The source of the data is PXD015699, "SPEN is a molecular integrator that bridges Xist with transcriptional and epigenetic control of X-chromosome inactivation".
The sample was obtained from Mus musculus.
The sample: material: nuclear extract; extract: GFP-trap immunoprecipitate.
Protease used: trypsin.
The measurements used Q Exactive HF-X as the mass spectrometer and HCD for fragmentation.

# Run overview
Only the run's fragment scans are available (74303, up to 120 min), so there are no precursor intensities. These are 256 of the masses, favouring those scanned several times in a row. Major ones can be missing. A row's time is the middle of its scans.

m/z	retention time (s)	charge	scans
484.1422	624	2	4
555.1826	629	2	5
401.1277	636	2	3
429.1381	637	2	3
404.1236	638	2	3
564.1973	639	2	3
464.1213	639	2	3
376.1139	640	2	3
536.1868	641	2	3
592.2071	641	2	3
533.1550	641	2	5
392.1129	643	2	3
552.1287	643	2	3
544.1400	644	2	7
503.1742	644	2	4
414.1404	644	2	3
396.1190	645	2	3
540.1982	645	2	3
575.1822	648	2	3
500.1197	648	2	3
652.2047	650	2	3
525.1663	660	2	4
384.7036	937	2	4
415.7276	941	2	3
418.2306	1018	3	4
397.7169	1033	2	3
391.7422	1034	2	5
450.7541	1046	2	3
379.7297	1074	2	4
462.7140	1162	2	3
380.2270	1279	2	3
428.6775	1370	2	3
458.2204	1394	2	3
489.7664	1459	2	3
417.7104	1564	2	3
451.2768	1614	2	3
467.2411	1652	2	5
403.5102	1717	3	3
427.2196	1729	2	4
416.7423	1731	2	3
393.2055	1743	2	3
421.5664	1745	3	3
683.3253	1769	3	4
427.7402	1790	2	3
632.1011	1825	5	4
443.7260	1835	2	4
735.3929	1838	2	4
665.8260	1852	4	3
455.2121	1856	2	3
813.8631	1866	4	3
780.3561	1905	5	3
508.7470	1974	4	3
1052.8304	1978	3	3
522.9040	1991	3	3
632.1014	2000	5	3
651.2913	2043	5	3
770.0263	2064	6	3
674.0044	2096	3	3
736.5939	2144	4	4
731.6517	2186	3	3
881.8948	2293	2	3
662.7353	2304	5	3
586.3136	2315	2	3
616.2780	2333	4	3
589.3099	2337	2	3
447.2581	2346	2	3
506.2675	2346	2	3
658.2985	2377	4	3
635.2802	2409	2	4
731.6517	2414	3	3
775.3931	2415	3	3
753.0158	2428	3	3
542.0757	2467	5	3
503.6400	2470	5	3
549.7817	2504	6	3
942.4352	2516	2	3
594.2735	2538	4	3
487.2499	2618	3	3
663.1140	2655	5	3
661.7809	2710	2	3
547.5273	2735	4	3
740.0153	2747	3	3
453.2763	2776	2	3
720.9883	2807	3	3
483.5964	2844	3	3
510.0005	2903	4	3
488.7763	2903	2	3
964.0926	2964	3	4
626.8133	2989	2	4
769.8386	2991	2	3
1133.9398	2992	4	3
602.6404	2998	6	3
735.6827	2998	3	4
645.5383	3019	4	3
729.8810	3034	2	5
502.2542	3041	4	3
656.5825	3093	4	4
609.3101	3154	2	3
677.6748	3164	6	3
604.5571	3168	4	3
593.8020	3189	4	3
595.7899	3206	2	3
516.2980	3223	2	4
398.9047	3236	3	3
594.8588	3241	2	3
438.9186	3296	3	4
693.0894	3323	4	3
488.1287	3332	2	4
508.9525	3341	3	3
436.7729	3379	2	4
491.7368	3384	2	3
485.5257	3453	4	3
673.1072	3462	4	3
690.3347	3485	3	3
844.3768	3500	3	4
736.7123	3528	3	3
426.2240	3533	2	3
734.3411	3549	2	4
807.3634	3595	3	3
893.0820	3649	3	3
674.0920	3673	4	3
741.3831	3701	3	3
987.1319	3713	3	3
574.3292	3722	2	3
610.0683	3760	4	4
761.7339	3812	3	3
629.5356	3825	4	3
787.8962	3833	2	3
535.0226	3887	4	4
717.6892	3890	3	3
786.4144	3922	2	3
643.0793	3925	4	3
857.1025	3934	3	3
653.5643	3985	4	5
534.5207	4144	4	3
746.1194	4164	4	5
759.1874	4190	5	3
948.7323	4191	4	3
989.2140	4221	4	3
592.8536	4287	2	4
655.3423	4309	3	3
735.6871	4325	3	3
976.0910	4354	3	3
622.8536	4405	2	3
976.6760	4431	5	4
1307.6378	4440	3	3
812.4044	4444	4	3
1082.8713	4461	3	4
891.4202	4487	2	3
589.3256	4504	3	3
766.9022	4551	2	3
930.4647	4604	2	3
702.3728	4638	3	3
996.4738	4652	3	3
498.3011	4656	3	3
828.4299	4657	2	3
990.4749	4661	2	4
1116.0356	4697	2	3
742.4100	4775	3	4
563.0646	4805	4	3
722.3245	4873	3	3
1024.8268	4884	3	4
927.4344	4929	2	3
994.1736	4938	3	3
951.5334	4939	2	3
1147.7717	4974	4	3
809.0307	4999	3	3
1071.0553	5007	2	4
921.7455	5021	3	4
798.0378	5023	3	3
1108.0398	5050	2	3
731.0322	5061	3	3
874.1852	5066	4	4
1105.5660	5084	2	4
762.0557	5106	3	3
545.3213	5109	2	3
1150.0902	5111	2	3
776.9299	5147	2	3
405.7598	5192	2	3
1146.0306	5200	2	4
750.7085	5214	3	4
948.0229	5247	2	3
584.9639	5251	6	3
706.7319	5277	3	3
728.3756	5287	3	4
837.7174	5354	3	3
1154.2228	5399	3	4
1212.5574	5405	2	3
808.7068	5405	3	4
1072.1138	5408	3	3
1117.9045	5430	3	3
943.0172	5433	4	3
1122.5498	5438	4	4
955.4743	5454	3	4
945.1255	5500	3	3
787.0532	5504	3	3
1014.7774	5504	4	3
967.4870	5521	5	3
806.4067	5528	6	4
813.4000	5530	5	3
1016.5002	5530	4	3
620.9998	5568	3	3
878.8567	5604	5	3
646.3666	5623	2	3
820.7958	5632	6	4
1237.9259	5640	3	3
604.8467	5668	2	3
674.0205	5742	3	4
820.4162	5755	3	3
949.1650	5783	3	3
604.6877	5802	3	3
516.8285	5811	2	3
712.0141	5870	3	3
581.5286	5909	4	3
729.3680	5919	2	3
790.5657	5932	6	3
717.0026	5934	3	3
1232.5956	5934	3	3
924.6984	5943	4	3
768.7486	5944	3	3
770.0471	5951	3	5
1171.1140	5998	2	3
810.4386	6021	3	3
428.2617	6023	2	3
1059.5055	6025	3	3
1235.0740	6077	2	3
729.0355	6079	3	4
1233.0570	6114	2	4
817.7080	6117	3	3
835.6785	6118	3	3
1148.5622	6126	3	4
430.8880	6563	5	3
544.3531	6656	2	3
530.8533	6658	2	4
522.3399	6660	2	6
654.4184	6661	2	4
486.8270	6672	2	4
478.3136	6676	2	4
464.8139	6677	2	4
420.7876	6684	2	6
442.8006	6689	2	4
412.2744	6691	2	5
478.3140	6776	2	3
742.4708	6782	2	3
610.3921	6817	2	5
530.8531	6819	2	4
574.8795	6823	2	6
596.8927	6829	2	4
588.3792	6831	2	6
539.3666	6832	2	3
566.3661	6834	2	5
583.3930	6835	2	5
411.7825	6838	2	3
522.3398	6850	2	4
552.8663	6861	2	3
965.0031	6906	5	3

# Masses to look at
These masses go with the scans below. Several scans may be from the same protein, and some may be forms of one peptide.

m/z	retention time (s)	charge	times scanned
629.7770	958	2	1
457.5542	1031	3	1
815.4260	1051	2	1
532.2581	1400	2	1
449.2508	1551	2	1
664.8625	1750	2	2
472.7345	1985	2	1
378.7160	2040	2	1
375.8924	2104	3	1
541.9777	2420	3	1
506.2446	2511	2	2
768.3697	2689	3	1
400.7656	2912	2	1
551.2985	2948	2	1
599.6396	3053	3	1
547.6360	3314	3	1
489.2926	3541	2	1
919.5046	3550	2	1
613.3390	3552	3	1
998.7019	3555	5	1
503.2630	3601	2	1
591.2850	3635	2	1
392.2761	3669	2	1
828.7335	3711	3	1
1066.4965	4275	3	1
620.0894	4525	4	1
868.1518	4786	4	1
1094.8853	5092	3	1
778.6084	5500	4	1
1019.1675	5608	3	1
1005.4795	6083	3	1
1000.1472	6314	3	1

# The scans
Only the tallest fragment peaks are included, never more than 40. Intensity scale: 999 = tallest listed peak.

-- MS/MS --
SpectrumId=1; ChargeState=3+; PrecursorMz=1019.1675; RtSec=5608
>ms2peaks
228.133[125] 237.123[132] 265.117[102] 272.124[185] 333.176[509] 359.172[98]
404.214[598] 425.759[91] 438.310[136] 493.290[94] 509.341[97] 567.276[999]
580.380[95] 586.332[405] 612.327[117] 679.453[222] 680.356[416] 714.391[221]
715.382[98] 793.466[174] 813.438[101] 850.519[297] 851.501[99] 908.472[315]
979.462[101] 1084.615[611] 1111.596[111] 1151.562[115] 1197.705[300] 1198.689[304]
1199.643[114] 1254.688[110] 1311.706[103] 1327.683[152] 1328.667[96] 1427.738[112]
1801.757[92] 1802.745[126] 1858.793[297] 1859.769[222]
Possible peptides: {"KPVIAAVNGYALGGGCE[Dehydrated]LAM[Oxidation]MCDIIYAGEK": "25%", "KPVIAAVNGYALGGGCE[Dehydrated]LAMM[Oxidation]CDIIYAGEK": "10%"}
The peaks do not settle the modification site.
From: Enoyl-CoA hydratase, mitochondrial (Echs1, Q8BH95), if the peptide is right
Matched peaks for the leading candidate: 228.133 int. LGG | 333.176 y3 | 404.214 y4 | 425.759 b9++ | 438.310 b4 | 509.341 b5 | 567.276 y5 | 580.380 b6 | 679.453 b7 | 680.356 y6 | 850.519 b9 | 908.472 y8 | 1084.615 b11 | 1197.705 b12 | 1801.757 y17 | 1858.793 y18

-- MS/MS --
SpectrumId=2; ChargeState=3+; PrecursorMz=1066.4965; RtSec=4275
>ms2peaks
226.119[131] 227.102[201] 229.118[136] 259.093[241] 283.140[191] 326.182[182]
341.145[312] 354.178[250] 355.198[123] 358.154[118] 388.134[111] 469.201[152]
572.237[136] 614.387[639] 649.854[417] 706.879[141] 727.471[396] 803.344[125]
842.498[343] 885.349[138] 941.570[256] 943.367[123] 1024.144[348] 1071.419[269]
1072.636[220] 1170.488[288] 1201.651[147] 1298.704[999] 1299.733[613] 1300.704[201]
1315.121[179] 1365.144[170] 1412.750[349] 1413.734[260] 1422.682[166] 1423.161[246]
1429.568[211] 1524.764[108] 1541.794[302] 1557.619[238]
Possible peptides: {"AGPGADTGEEGEVEEEVENPEMVDLPEKLK": "99%"}
From: Metastasis-associated protein MTA1 (Mta1, Q8K4B0)
Matched peaks: 226.119 b3 | 227.102 int. PE | 229.118 int. EV | 259.093 int. EE | 283.140 b4 | 326.182 a5 | 341.145 int. ENP | 354.178 b5 | 355.198 int. PEK | 388.134 int. EEE | 469.201 b6 | 572.237 int. PEMVD | 614.387 y5 | 649.854 y11++ | 706.879 y12++ | 727.471 y6 | 842.498 y7 | 885.349 b10 | 941.570 y8 | 1071.419 b12 | 1170.488 b13 | 1201.651 y10 | 1298.704 y11 | 1365.144 y24++ | 1412.750 y12 | 1524.764 y13-NH3 | 1541.794 y13 | 1557.619 b16

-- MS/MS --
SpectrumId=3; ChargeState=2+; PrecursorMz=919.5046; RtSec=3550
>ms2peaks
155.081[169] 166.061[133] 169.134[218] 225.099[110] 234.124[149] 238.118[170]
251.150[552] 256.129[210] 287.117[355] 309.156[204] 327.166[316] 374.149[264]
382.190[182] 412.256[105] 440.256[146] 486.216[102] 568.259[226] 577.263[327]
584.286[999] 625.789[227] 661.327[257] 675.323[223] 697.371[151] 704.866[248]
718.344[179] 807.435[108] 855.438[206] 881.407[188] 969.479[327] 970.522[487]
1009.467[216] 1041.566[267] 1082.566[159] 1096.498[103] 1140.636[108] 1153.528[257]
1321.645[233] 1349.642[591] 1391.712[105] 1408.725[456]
Possible peptides: {"LVPTSEAVAPQSQELLR": "60%"}
From: HAUS augmin-like complex subunit 5 (Haus5, Q9D786), if the peptide is right
Matched peaks: 970.522 y8 | 1041.566 y9 | 1140.636 y10
Further peaks fit a co-eluting peptide: LHMAQHYQSGPVPGTAINGTLPLSHM, 3+, precursor 919.79. Ions: 251.150 b2 | 287.117 y2 | 374.149 y3 | 382.190 b3 | 584.286 y5 | 697.371 y6 | 718.344 b6 | 855.438 y8 | 881.407 b7 | 969.479 y9 | 1009.467 b8 | 1082.566 y10 | 1096.498 b9 | 1153.528 b10 | 1349.642 b12 | 1408.725 y14

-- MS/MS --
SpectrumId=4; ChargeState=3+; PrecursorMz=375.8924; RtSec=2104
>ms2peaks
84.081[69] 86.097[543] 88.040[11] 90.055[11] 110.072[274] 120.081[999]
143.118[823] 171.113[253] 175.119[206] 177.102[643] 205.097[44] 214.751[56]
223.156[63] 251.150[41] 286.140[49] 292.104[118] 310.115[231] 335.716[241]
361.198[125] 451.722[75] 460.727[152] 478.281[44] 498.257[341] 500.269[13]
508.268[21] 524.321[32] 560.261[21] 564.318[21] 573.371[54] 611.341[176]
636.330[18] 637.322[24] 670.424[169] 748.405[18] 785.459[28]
Possible peptides: {"GLGLDPGKQIK": "90%"}
From: DNA mismatch repair protein Msh2 (Msh2, P43247)
Matched peaks: 84.081 imm K-NH3 | 86.097 imm L/I | 88.040 imm D | 143.118 a2 | 171.113 b2 | 286.140 int. GLD | 335.716 y6++ | 361.198 b8-NH3++ | 478.281 y9++ | 524.321 int. PGKQI | 573.371 y5 | 670.424 y6

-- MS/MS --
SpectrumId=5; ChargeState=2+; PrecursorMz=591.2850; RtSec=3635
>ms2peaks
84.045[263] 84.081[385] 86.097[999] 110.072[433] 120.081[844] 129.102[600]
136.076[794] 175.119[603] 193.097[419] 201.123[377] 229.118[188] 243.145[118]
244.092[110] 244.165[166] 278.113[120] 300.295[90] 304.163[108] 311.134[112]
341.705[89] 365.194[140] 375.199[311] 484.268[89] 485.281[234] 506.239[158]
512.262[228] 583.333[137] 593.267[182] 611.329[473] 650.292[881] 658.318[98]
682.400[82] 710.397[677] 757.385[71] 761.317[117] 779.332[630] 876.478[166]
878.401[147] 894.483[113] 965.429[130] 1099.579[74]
Possible peptides: no confident match
Some peaks fit a peptide that may have been co-isolated: GGLHFVVPSVEGSMAER, 3+, precursor 591.30. Ions: 175.119 y1 | 304.163 y2 | 365.194 b4 | 375.199 y3 | 506.239 y4 | 512.262 b5 | 593.267 y5 | 611.329 b6 | 650.292 y6 | 710.397 b7 | 779.332 y7 | 878.401 y8 | 894.483 b9 | 965.429 y9

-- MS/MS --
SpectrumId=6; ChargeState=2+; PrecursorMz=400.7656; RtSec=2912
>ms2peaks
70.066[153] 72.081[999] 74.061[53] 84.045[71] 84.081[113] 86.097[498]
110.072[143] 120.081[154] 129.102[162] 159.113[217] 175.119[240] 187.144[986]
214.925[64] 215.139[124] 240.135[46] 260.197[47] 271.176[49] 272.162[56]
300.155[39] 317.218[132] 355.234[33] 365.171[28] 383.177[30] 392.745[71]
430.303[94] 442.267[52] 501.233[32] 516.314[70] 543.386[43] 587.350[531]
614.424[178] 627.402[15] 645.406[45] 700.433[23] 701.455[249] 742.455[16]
Possible peptides: {"VSALLGLK": "99%"}
From: Little elongation complex subunit 1 (Ice1, E9Q286)
Matched peaks: 72.081 imm V | 84.081 imm K-NH3 | 86.097 imm L/I | 129.102 y1-H2O | 159.113 a2 | 240.135 b3-H2O | 260.197 y2 | 272.162 int. SAL | 317.218 y3 | 355.234 int. ALLG | 430.303 y4 | 543.386 y5 | 614.424 y6 | 701.455 y7

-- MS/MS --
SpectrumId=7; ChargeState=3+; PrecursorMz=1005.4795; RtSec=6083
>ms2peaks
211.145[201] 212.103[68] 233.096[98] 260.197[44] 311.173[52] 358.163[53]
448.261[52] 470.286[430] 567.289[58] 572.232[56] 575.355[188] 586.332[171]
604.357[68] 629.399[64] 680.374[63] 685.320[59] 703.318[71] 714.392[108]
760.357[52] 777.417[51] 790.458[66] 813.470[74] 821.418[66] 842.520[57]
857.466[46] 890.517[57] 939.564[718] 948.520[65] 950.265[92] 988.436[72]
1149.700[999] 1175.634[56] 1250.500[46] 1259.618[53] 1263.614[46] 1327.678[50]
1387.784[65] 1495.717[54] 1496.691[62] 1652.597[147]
Possible peptides: {"ASPGNLSQFEDILFGNNDM[Oxidation]SASVGVMGIK": "60%", "TMLEDLGM[Oxidation]DDEGDDDPVPLPNVNAAILK picked at isotope +1": "15%"}
The evidence is split between these peptides.
From: DNA mismatch repair protein Msh2 (Msh2, P43247), if the peptide is right
Matched peaks for the leading candidate: 260.197 y2 | 448.261 y4 | 604.357 y6 | 790.458 y8 | 948.520 y10 | 1259.618 b12 | 1495.717 y15

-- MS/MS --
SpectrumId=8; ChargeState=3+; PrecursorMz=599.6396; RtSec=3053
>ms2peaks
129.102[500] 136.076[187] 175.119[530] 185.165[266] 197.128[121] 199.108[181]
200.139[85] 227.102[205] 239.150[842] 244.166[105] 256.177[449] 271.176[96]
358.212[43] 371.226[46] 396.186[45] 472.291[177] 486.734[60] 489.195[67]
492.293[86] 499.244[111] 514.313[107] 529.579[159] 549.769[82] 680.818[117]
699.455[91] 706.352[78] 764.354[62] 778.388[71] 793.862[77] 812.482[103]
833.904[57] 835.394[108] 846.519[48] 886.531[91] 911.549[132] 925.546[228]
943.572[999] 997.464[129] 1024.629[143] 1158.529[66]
Possible peptides: {"IQGNLLWHAYQDNPK": "90%"}
From: HAUS augmin-like complex subunit 5 (Haus5, Q9D786)
Matched peaks: 129.102 y1-H2O | 136.076 imm Y | 244.166 y2 | 271.176 a3 | 358.212 y3 | 396.186 b4-NH3 | 486.734 y8++ | 764.354 y6 | 778.388 y13++ | 833.904 y14-NH3++ | 835.394 y7 | 1158.529 y9
Further peaks fit a co-eluting peptide: VRPFAVAAVLR, 2+, precursor 599.87. Ions: 175.119 y1 | 256.177 b2 | 699.455 y7 | 812.482 b8 | 846.519 y8 | 911.549 b9 | 943.572 y9 | 1024.629 b10

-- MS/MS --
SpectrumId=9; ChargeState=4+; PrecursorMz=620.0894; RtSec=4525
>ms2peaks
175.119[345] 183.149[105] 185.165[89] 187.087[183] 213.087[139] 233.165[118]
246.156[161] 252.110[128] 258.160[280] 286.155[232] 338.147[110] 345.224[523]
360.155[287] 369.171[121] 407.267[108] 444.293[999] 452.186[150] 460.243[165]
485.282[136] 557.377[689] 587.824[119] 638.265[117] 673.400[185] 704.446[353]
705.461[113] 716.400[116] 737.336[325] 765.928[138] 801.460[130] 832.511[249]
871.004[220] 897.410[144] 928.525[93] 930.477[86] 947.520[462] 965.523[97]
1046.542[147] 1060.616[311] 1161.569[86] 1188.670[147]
Possible peptides: {"VWEAHNPLVDKQIDQFLVVAR": "99%"}
From: Metastasis-associated protein MTA1 (Mta1, Q8K4B0)
Matched peaks: 175.119 y1 | 246.156 y2 | 252.110 int. HN | 258.160 a2 | 286.155 b2 | 338.147 int. EAH | 345.224 y3 | 369.171 b6++ | 444.293 y4 | 452.186 int. EAHN | 557.377 y5 | 704.446 y6 | 716.400 y12++ | 737.336 b6 | 832.511 y7 | 871.004 y15++ | 1046.542 b9 | 1060.616 y9 | 1161.569 b10 | 1188.670 y10

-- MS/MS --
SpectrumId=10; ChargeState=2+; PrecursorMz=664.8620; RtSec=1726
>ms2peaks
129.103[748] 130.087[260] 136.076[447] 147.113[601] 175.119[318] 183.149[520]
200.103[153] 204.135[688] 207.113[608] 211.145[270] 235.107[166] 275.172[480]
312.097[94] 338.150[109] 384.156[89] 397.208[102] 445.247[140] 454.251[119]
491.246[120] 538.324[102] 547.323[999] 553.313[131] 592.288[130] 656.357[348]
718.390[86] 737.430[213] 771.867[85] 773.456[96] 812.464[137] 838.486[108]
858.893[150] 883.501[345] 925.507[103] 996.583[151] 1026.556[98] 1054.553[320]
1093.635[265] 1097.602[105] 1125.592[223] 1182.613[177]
Possible peptides: {"REPAVALTSEAGK": "99%"}
From: Protein BEX1 (Bex1, Q9R224)
Matched peaks: 129.103 y1-H2O | 130.087 y1-NH3 | 147.113 y1 | 204.135 y2 | 275.172 y3 | 397.208 int. EPAV | 454.251 b9-H2O++ | 491.246 y5 | 553.313 b5 | 737.430 b7 | 838.486 b8 | 925.507 b9 | 1026.556 y11-NH3 | 1054.553 b10 | 1097.602 a11 | 1125.592 b11 | 1182.613 b12

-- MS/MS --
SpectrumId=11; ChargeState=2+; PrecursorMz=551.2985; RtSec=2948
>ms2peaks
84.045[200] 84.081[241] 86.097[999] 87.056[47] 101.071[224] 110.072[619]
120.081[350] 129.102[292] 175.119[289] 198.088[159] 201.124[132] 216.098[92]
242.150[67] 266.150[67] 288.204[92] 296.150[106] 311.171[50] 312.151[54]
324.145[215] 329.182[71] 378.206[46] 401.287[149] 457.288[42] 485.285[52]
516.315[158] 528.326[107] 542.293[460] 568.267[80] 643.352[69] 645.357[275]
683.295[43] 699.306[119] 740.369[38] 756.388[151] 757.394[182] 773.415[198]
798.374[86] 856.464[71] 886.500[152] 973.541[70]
Possible peptides: {"QSLQEDLLR": "99%"}
From: DNA mismatch repair protein Msh2 (Msh2, P43247)
Matched peaks: 84.045 imm E-H2O | 86.097 imm L/I | 101.071 a1 | 175.119 y1 | 198.088 b2-H2O | 201.124 int. SL | 216.098 b2 | 242.150 int. LQ | 288.204 y2 | 311.171 b3-H2O | 329.182 b3 | 378.206 y6-H2O++ | 401.287 y3 | 516.315 y4 | 542.293 precursor-H2O++ | 645.357 y5 | 683.295 b6-H2O | 756.388 y6-NH3 | 773.415 y6 | 886.500 y7 | 973.541 y8
Further peaks fit a co-eluting peptide: HWPFMVVNDAGRPK, 3+, precursor 551.95. Ions: 324.145 b2 | 457.288 y4 | 528.326 y5 | 568.267 b4 | 643.352 y6 | 699.306 b5 | 757.394 y7 | 798.374 b6 | 856.464 y8

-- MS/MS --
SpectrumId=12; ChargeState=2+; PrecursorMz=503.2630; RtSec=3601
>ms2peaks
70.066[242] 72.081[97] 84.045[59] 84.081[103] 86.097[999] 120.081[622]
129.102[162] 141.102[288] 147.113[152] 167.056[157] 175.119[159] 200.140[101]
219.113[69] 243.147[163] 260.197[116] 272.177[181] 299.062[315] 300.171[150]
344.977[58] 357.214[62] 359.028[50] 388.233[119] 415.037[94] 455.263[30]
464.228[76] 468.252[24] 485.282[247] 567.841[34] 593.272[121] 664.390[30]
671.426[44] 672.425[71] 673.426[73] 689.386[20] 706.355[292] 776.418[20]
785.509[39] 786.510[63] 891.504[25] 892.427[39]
Possible peptides: {"LWLEMASR": "99%"}
From: Little elongation complex subunit 1 (Ice1, E9Q286)
Matched peaks: 84.045 imm E-H2O | 86.097 imm L/I | 175.119 y1 | 272.177 a2 | 300.171 b2 | 464.228 y4 | 593.272 y5 | 706.355 y6 | 892.427 y7

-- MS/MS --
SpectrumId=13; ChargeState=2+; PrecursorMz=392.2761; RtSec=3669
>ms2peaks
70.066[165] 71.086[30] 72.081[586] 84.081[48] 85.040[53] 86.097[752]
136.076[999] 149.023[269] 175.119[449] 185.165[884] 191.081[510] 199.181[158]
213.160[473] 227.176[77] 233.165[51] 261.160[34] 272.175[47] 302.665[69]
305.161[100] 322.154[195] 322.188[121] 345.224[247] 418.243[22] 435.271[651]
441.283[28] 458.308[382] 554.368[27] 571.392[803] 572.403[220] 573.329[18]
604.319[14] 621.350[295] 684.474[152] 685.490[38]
Possible peptides: {"VLLLGLR": "90%"}
From: HAUS augmin-like complex subunit 5 (Haus5, Q9D786) (or a close relative)
Matched peaks: 72.081 imm V | 86.097 imm L/I | 175.119 y1 | 185.165 a2 | 199.181 int. LL-CO | 213.160 b2 | 227.176 int. LL | 345.224 y3 | 441.283 y4-NH3 | 458.308 y4 | 554.368 y5-NH3 | 571.392 y5 | 684.474 y6

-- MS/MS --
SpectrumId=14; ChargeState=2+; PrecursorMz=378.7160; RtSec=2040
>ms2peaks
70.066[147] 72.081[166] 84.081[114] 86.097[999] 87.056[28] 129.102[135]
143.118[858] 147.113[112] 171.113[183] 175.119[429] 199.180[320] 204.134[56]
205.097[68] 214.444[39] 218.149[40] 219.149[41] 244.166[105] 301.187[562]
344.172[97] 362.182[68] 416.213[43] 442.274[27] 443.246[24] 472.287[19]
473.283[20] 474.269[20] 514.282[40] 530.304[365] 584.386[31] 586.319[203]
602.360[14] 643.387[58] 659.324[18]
Against scan 4, this peptide measures about 369.24 Da lighter. Shared peaks include that scan's b2. Moved by the same mass: that scan's y5 to 204.134 (y2 here), y6 to 301.187 (y3 here).
Possible peptides: {"GLGLDPGK": "99%"}
From: DNA mismatch repair protein Msh2 (Msh2, P43247)
Matched peaks: 70.066 imm P | 84.081 imm K-NH3 | 86.097 imm L/I | 129.102 y1-H2O | 143.118 a2 | 147.113 y1 | 171.113 b2 | 204.134 y2 | 301.187 y3 | 416.213 y4 | 586.319 y6

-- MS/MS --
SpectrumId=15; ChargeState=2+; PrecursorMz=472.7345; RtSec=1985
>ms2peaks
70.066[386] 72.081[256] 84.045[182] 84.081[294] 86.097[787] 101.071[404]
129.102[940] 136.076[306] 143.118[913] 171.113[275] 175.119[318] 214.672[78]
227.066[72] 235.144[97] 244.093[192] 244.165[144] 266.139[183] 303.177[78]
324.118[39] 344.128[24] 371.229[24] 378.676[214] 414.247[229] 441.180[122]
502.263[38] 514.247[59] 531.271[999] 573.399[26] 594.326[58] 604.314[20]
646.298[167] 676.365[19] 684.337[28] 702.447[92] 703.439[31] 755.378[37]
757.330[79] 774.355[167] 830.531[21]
Possible peptides: {"GLQDPMQR": "99%"}
From: HAUS augmin-like complex subunit 5 (Haus5, Q9D786)
Matched peaks: 70.066 imm P | 84.045 imm Q-NH3 | 86.097 imm L/I | 101.071 imm Q | 143.118 a2 | 171.113 b2 | 175.119 y1 | 244.093 int. QD | 266.139 y4++ | 303.177 y2 | 344.128 int. DPM | 378.676 y6-H2O++ | 514.247 y4-NH3 | 531.271 y4 | 646.298 y5 | 757.330 y6-NH3 | 774.355 y6

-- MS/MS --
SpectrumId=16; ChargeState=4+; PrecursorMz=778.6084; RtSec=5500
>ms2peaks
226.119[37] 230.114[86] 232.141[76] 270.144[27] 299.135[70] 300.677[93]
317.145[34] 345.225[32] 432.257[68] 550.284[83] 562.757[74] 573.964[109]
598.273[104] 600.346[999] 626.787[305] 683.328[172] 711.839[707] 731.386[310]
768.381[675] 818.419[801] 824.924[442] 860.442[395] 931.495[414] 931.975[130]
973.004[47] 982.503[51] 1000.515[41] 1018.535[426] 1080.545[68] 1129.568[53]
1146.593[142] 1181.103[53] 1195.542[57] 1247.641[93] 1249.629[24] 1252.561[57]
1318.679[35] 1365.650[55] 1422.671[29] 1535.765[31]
Possible peptides: none found

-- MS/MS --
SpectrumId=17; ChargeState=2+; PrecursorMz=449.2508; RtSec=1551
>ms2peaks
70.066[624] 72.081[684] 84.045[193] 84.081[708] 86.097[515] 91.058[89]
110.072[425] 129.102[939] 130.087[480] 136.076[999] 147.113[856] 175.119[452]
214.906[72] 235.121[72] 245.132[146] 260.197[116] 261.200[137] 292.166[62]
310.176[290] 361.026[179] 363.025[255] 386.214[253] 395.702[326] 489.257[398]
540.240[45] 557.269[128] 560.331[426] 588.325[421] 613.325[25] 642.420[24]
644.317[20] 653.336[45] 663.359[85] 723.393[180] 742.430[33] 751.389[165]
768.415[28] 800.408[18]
Possible peptides: {"RGFQVYK": "40%"}
Matched peaks: 72.081 imm V | 84.045 imm Q-NH3 | 84.081 imm K-NH3 | 129.102 y1-H2O | 130.087 y1-NH3 | 136.076 imm Y | 147.113 y1 | 245.132 b4++ | 292.166 y2-H2O | 310.176 y2 | 489.257 b4 | 560.331 a5 | 588.325 b5 | 723.393 a6 | 751.389 b6

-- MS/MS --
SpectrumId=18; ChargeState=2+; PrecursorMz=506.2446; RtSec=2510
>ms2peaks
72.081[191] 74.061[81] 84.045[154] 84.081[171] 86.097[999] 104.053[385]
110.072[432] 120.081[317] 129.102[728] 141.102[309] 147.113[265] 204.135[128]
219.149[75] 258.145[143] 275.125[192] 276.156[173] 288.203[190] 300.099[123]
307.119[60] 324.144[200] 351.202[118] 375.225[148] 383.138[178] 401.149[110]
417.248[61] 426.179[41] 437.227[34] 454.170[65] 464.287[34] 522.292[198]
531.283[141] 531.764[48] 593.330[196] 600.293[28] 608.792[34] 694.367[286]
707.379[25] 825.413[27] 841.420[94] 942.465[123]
Possible peptides: {"EGMTAFVEK": "99%"}
From: Enoyl-CoA hydratase, mitochondrial (Echs1, Q8BH95)
Matched peaks: 72.081 imm V | 74.061 imm T | 84.045 imm E-H2O | 84.081 imm K-NH3 | 104.053 imm M | 120.081 imm F | 129.102 y1-H2O | 147.113 y1 | 258.145 y2-H2O | 276.156 y2 | 300.099 b3-H2O | 375.225 y3 | 401.149 b4-H2O | 522.292 y4 | 593.330 y5 | 825.413 y7

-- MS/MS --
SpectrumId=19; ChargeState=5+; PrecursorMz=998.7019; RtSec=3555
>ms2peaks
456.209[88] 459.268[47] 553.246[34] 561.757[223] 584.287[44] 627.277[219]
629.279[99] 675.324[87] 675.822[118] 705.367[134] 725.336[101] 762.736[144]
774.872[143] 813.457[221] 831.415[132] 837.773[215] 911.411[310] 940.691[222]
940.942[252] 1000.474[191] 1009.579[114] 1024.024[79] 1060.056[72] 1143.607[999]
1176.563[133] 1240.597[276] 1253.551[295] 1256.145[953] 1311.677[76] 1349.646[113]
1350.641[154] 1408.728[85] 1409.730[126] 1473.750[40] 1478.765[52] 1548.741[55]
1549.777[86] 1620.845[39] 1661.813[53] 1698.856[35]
Possible peptides: no peptide assigned

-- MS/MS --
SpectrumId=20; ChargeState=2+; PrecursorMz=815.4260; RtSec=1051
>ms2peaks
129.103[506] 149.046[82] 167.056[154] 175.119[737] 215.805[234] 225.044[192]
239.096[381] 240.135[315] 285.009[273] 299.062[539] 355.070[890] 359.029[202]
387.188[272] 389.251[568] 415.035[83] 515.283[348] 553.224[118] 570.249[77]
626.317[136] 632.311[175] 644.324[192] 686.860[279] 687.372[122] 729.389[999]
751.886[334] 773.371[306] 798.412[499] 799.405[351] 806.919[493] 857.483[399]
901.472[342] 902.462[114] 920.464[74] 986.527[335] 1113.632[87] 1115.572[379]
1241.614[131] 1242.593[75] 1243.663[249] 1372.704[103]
Possible peptides: {"KEEKEEKPQDTIR": "99%"}
From: Protein BEX1 (Bex1, Q9R224)
Matched peaks: 175.119 y1 | 240.135 b2-H2O | 387.188 b3 | 389.251 y3 | 515.283 b4 | 626.317 b5-H2O | 644.324 b5 | 686.860 y11++ | 729.389 y6 | 773.371 b6 | 806.919 precursor-NH3++ | 857.483 y7 | 901.472 b7 | 986.527 y8 | 1115.572 y9 | 1241.614 b10 | 1243.663 y10 | 1372.704 y11

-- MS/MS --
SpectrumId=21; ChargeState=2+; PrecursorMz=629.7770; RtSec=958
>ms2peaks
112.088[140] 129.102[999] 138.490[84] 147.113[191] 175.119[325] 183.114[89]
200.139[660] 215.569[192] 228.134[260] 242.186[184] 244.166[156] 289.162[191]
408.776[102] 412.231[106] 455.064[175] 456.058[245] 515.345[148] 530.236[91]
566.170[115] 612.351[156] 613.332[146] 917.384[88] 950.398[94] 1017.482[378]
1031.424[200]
Possible peptides: {"NLNM[Oxidation]ENDHQK": "90%"}
From: Protein BEX1 (Bex1, Q9R224)
Matched peaks: 129.102 y1-H2O | 147.113 y1 | 200.139 a2 | 228.134 b2 | 412.231 y3 | 917.384 y7 | 1031.424 y8

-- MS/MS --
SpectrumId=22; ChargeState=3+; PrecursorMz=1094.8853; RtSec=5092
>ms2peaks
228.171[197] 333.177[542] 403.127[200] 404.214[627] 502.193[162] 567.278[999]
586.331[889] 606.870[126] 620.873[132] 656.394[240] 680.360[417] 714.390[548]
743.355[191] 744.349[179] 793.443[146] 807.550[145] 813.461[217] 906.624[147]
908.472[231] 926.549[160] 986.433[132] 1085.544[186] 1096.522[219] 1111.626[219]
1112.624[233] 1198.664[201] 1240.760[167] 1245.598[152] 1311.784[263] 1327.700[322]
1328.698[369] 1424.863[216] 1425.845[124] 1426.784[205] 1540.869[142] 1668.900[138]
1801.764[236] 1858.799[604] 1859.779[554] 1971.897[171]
Possible peptides: {"VKKPVIAAVNGYALGGGCE[Dehydrated]LAM[Oxidation]MCDIIYAGEK": "25%", "VKKPVIAAVNGYALGGGCE[Dehydrated]LAMM[Oxidation]CDIIYAGEK": "10%"}
The peaks do not settle the modification site.
From: Enoyl-CoA hydratase, mitochondrial (Echs1, Q8BH95), if the peptide is right
Matched peaks for the leading candidate: 228.171 b2 | 333.177 y3 | 404.214 y4 | 567.278 y5 | 620.873 b12++ | 656.394 b13++ | 680.360 y6 | 793.443 y7 | 807.550 b8 | 906.624 b9 | 908.472 y8 | 986.433 y19++ | 1240.760 b12 | 1245.598 b25++ | 1311.784 b13 | 1424.863 b14 | 1801.764 y17 | 1858.799 y18 | 1971.897 y19

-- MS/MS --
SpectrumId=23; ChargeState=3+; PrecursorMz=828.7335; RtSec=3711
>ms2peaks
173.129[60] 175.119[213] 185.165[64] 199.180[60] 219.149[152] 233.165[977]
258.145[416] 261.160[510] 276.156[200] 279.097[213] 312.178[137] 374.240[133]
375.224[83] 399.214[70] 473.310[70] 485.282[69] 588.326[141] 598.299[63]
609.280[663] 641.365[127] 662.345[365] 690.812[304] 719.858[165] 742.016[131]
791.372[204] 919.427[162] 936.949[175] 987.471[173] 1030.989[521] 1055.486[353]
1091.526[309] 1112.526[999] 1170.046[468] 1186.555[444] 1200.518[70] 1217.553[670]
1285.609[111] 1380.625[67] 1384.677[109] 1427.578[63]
Possible peptides: {"LFYSTFATDDRREGMTAFVEK": "90%"}
From: Enoyl-CoA hydratase, mitochondrial (Echs1, Q8BH95)
Matched peaks: 233.165 a2 | 258.145 y2-H2O | 261.160 b2 | 276.156 y2 | 375.224 y3 | 662.345 y11++ | 719.858 y12++ | 742.016 y19+++ | 936.949 y16++ | 987.471 y17++ | 1030.989 y18++ | 1055.486 b18++ | 1112.526 y19++

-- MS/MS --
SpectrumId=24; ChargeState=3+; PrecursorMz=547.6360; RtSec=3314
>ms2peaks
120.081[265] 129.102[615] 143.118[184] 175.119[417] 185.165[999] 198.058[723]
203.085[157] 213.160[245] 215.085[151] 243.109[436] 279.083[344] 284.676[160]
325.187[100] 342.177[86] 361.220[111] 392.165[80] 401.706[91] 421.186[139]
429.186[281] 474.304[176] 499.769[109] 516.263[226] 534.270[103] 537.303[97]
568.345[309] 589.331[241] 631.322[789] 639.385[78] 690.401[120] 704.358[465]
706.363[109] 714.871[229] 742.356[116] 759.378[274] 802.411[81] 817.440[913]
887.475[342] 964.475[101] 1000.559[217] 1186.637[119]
Possible peptides: {"LVNQWIKQPLMDR": "99%"}
From: DNA mismatch repair protein Msh2 (Msh2, P43247)
Matched peaks: 175.119 y1 | 185.165 a2 | 213.160 b2 | 243.109 int. NQ | 342.177 int. VNQ | 421.186 y3 | 429.186 int. NQW | 516.263 y4-H2O | 534.270 y4 | 631.322 y5 | 706.363 y11-NH3++ | 714.871 y11++ | 742.356 y6-NH3 | 759.378 y6 | 887.475 y7 | 1000.559 y8 | 1186.637 y9
Further peaks fit a co-eluting peptide: MM[Oxidation]LDDIVSR, 2+, precursor 548.26. Ions: 279.083 b2 | 361.220 y3 | 392.165 b3 | 474.304 y4 | 589.331 y5 | 704.358 y6 | 817.440 y7 | 964.475 y8

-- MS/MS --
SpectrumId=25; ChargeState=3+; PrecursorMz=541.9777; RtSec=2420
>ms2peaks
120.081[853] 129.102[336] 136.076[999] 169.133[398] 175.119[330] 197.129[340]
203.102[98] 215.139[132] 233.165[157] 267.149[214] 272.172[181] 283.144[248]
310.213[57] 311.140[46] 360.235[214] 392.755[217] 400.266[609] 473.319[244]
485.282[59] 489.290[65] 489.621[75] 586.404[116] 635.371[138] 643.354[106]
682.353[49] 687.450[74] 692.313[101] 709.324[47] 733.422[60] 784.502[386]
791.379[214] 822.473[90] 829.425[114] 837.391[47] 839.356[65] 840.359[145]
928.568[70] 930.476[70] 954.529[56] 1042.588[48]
Possible peptides: {"SAPVINNGSPTILGKR": "99%"}
From: Metastasis-associated protein MTA1 (Mta1, Q8K4B0)
Matched peaks: 175.119 y1 | 310.213 int. PVI | 360.235 y3 | 392.755 y7++ | 473.319 y4 | 489.290 y14+++ | 489.621 y14+++ M+1 | 586.404 y5 | 635.371 y12++ | 687.450 y6 | 733.422 y14++ | 784.502 y7

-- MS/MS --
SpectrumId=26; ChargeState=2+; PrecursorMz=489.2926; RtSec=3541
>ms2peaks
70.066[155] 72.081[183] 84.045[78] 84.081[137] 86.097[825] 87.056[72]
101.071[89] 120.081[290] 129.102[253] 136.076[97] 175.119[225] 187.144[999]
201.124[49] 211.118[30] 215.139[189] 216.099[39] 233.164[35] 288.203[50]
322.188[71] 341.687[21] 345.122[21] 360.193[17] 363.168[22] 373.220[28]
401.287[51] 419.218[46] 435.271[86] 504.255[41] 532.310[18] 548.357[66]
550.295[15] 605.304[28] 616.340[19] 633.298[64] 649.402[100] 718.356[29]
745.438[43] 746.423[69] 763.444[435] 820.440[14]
Possible peptides: {"TLNTFLLR": "99%"}
From: Little elongation complex subunit 1 (Ice1, E9Q286)
Matched peaks: 86.097 imm L/I | 87.056 imm N | 120.081 imm F | 175.119 y1 | 187.144 a2 | 215.139 b2 | 216.099 int. NT | 288.203 y2 | 363.168 int. NTF | 373.220 y6-H2O++ | 401.287 y3 | 548.357 y4 | 649.402 y5 | 745.438 y6-H2O | 746.423 y6-NH3 | 763.444 y6

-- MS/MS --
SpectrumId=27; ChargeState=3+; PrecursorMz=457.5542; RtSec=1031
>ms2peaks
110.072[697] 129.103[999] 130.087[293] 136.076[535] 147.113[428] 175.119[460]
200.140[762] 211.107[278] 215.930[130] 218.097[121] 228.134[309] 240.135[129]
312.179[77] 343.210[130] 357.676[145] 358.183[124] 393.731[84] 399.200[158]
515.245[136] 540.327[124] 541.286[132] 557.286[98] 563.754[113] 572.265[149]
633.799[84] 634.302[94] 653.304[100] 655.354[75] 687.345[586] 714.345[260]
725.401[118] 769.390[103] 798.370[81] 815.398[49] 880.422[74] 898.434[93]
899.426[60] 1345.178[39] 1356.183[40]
Possible peptides: {"NLNMENDHQKK": "99%"}
From: Protein BEX1 (Bex1, Q9R224)
Matched peaks: 110.072 imm H | 129.103 y1-H2O | 130.087 y1-NH3 | 147.113 y1 | 200.140 a2 | 211.107 b2-NH3 | 228.134 b2 | 515.245 y8++ | 540.327 y4 | 563.754 y9-NH3++ | 572.265 y9++ | 655.354 y5 | 769.390 y6 | 880.422 y7-H2O | 898.434 y7

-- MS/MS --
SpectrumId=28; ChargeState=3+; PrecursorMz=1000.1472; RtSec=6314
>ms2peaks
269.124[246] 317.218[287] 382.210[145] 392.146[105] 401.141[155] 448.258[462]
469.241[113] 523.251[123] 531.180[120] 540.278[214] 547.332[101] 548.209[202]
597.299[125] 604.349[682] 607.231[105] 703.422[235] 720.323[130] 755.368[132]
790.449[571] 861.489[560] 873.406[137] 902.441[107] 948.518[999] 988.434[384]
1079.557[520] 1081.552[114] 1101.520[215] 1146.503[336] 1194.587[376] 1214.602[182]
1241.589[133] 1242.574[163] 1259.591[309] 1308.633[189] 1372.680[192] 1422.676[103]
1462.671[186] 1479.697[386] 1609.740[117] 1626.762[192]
Possible peptides: {"ASPGNLSQFEDILFGNNDMSASVGVMGIK": "99%"}
From: DNA mismatch repair protein Msh2 (Msh2, P43247)
Matched peaks: 269.124 int. PGN | 317.218 y3 | 382.210 int. PGNL | 392.146 int. FED | 401.141 int. GNND | 448.258 y4 | 469.241 int. PGNLS | 523.251 b6-NH3 | 540.278 b6 | 547.332 y5 | 597.299 int. PGNLSQ | 604.349 y6 | 703.422 y7 | 755.368 b8 | 790.449 y8 | 861.489 y9 | 902.441 b9 | 948.518 y10 | 1079.557 y11 | 1146.503 b11 | 1194.587 y12 | 1241.589 b12-H2O | 1242.574 b12-NH3 | 1259.591 b12 | 1308.633 y13 | 1372.680 b13 | 1422.676 y14 | 1462.671 y15-NH3 | 1479.697 y15 | 1609.740 y16-NH3 | 1626.762 y16

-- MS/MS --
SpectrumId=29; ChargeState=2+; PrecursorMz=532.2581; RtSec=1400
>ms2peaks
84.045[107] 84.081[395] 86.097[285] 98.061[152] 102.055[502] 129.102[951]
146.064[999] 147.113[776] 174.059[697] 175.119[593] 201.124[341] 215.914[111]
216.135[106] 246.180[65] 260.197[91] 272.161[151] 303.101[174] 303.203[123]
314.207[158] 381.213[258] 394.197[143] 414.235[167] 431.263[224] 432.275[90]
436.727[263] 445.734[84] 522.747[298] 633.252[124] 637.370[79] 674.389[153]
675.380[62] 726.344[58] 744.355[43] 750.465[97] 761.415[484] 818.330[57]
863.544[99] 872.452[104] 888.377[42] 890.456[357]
Possible peptides: {"[Acetyl]-MESKDQGVK": "99%"}
From: Protein BEX1 (Bex1, Q9R224)
Matched peaks: 84.045 imm E-H2O | 84.081 imm K-NH3 | 102.055 imm E | 129.102 y1-H2O | 146.064 a1 | 147.113 y1 | 174.059 b1 | 216.135 y4++ | 246.180 y2 | 303.101 b2 | 303.203 y3 | 381.213 y7++ | 414.235 y4-NH3 | 431.263 y4 | 436.727 y8-H2O++ | 445.734 y8++ | 633.252 b5 | 674.389 y6 | 761.415 y7 | 818.330 b7 | 872.452 y8-H2O | 890.456 y8

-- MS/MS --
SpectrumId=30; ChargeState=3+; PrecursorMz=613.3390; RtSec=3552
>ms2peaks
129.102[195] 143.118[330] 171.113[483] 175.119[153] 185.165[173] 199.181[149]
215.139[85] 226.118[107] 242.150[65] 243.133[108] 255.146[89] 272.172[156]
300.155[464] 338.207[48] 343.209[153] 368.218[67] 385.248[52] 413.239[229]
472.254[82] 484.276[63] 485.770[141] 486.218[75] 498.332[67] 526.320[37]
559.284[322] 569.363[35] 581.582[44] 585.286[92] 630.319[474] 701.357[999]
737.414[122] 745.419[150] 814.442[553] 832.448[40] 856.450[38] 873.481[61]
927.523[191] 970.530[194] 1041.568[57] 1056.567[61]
Possible peptides: {"LVPTSEAVAPQSQELLR": "90%"}
From: HAUS augmin-like complex subunit 5 (Haus5, Q9D786)
Matched peaks: 175.119 y1 | 185.165 a2 | 485.770 y8++ | 745.419 y6 | 856.450 y7-NH3 | 873.481 y7 | 970.530 y8 | 1041.568 y9

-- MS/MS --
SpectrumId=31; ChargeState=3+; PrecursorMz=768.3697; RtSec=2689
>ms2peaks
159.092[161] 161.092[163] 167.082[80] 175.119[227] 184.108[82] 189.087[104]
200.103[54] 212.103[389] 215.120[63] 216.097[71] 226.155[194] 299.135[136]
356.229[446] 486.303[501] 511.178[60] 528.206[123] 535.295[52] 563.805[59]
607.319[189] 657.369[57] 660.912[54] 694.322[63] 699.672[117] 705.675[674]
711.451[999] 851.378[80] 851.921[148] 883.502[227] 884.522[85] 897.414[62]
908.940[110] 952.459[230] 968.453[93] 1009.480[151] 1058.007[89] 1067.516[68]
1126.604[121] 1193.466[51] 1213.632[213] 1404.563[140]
Possible peptides: {"TSPNSNDTSSVSGWGDPKPTLR": "99%"}
From: Trinucleotide repeat-containing gene 6A protein (Tnrc6a, Q3UHK8)
Matched peaks: 159.092 imm W | 161.092 a2 | 175.119 y1 | 184.108 int. PN-CO | 189.087 b2 | 212.103 int. PN | 226.155 int. PK | 299.135 int. SPN | 356.229 y6++ | 486.303 y4 | 528.206 int. PNSND | 535.295 y9++ | 563.805 y10++ | 607.319 y11++ | 705.675 y20+++ | 711.451 y6 | 851.921 y16++ | 883.502 y8 | 908.940 y17++ | 952.459 y18++ | 1009.480 y19++ | 1058.007 y20++ | 1126.604 y10 | 1213.632 y11

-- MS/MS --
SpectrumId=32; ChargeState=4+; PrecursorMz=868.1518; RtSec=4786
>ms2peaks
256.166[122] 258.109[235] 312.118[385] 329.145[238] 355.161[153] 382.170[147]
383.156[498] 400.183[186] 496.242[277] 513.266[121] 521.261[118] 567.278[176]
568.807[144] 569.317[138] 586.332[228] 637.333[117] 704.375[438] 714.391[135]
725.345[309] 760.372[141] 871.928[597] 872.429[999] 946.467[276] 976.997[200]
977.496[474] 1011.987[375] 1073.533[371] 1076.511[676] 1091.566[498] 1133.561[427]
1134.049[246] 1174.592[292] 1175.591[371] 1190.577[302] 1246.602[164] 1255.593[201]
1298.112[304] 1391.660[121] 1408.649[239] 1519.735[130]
Possible peptides: not identified

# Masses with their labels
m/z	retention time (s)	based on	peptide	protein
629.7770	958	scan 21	NLNM[Oxidation]ENDHQK	Bex1
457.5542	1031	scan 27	NLNMENDHQKK	Bex1
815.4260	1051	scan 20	KEEKEEKPQDTIR	Bex1
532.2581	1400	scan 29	[Acetyl]-MESKDQGVK	Bex1
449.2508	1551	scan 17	RGFQVYK (only a guess)	-
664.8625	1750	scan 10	REPAVALTSEAGK	Bex1
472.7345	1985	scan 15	GLQDPMQR	Haus5
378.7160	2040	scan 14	GLGLDPGK	Msh2
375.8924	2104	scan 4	GLGLDPGKQIK	Msh2
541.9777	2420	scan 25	SAPVINNGSPTILGKR	Mta1
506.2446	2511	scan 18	EGMTAFVEK	Echs1
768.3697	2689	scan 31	TSPNSNDTSSVSGWGDPKPTLR	Tnrc6a
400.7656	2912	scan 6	VSALLGLK	Ice1
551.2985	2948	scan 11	QSLQEDLLR	Msh2
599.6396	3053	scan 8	IQGNLLWHAYQDNPK	Haus5
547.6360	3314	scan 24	LVNQWIKQPLMDR	Msh2
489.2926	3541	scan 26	TLNTFLLR	Ice1
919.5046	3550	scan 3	LVPTSEAVAPQSQELLR (uncertain)	Haus5, if the peptide is right
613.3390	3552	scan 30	LVPTSEAVAPQSQELLR	Haus5
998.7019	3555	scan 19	unlabelled	-
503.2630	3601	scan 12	LWLEMASR	Ice1
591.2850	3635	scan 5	unlabelled	-
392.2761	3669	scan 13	VLLLGLR	Haus5 (or a close relative)
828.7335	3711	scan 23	LFYSTFATDDRREGMTAFVEK	Echs1
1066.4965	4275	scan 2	AGPGADTGEEGEVEEEVENPEMVDLPEKLK	Mta1
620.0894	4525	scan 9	VWEAHNPLVDKQIDQFLVVAR	Mta1
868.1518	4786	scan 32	unlabelled	-
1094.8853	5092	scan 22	VKKPVIAAVNGYALGGGCE[Dehydrated]LAM[Oxidation]MCDIIYAGEK (only a guess)	Echs1, if the peptide is right
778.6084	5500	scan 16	unlabelled	-
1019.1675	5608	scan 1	KPVIAAVNGYALGGGCE[Dehydrated]LAM[Oxidation]MCDIIYAGEK (only a guess)	Echs1, if the peptide is right
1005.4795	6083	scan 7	ASPGNLSQFEDILFGNNDM[Oxidation]SASVGVMGIK (uncertain)	Msh2, if the peptide is right
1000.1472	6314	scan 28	ASPGNLSQFEDILFGNNDMSASVGVMGIK	Msh2

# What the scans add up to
- Scans 2, 9 and 25: 3 peptides of Metastasis-associated protein MTA1 (Mta1, Q8K4B0). These scans cover residues 71-100, 198-218 and 568-583 of its 715 residues.
- Scans 4, 11, 14, 24 and 28: 5 peptides of DNA mismatch repair protein Msh2 (Msh2, P43247). These scans cover residues 123-151, 341-353, 374-382 and 502-512 of its 935 residues. Scan 7 may belong here too.
- Scans 6, 12 and 26: 3 peptides of Little elongation complex subunit 1 (Ice1, E9Q286). These scans cover residues 498-505, 648-655 and 1756-1763 of its 2241 residues.
- Scans 8, 13, 15 and 30: 4 peptides of HAUS augmin-like complex subunit 5 (Haus5, Q9D786). These scans cover residues 59-73, 142-149, 341-347 and 429-445 of its 619 residues. 1 of the peptides could also come from a close relative. Scan 3 may belong here too.
- Scans 10, 20, 21, 27 and 29: 5 peptides of Protein BEX1 (Bex1, Q9R224). These scans cover residues 1-45 of its 128 residues.
- Scans 18 and 23: 2 peptides of Enoyl-CoA hydratase, mitochondrial (Echs1, Q8BH95). These scans cover residues 262-282 of its 290 residues. Scans 1 and 22 may belong here too.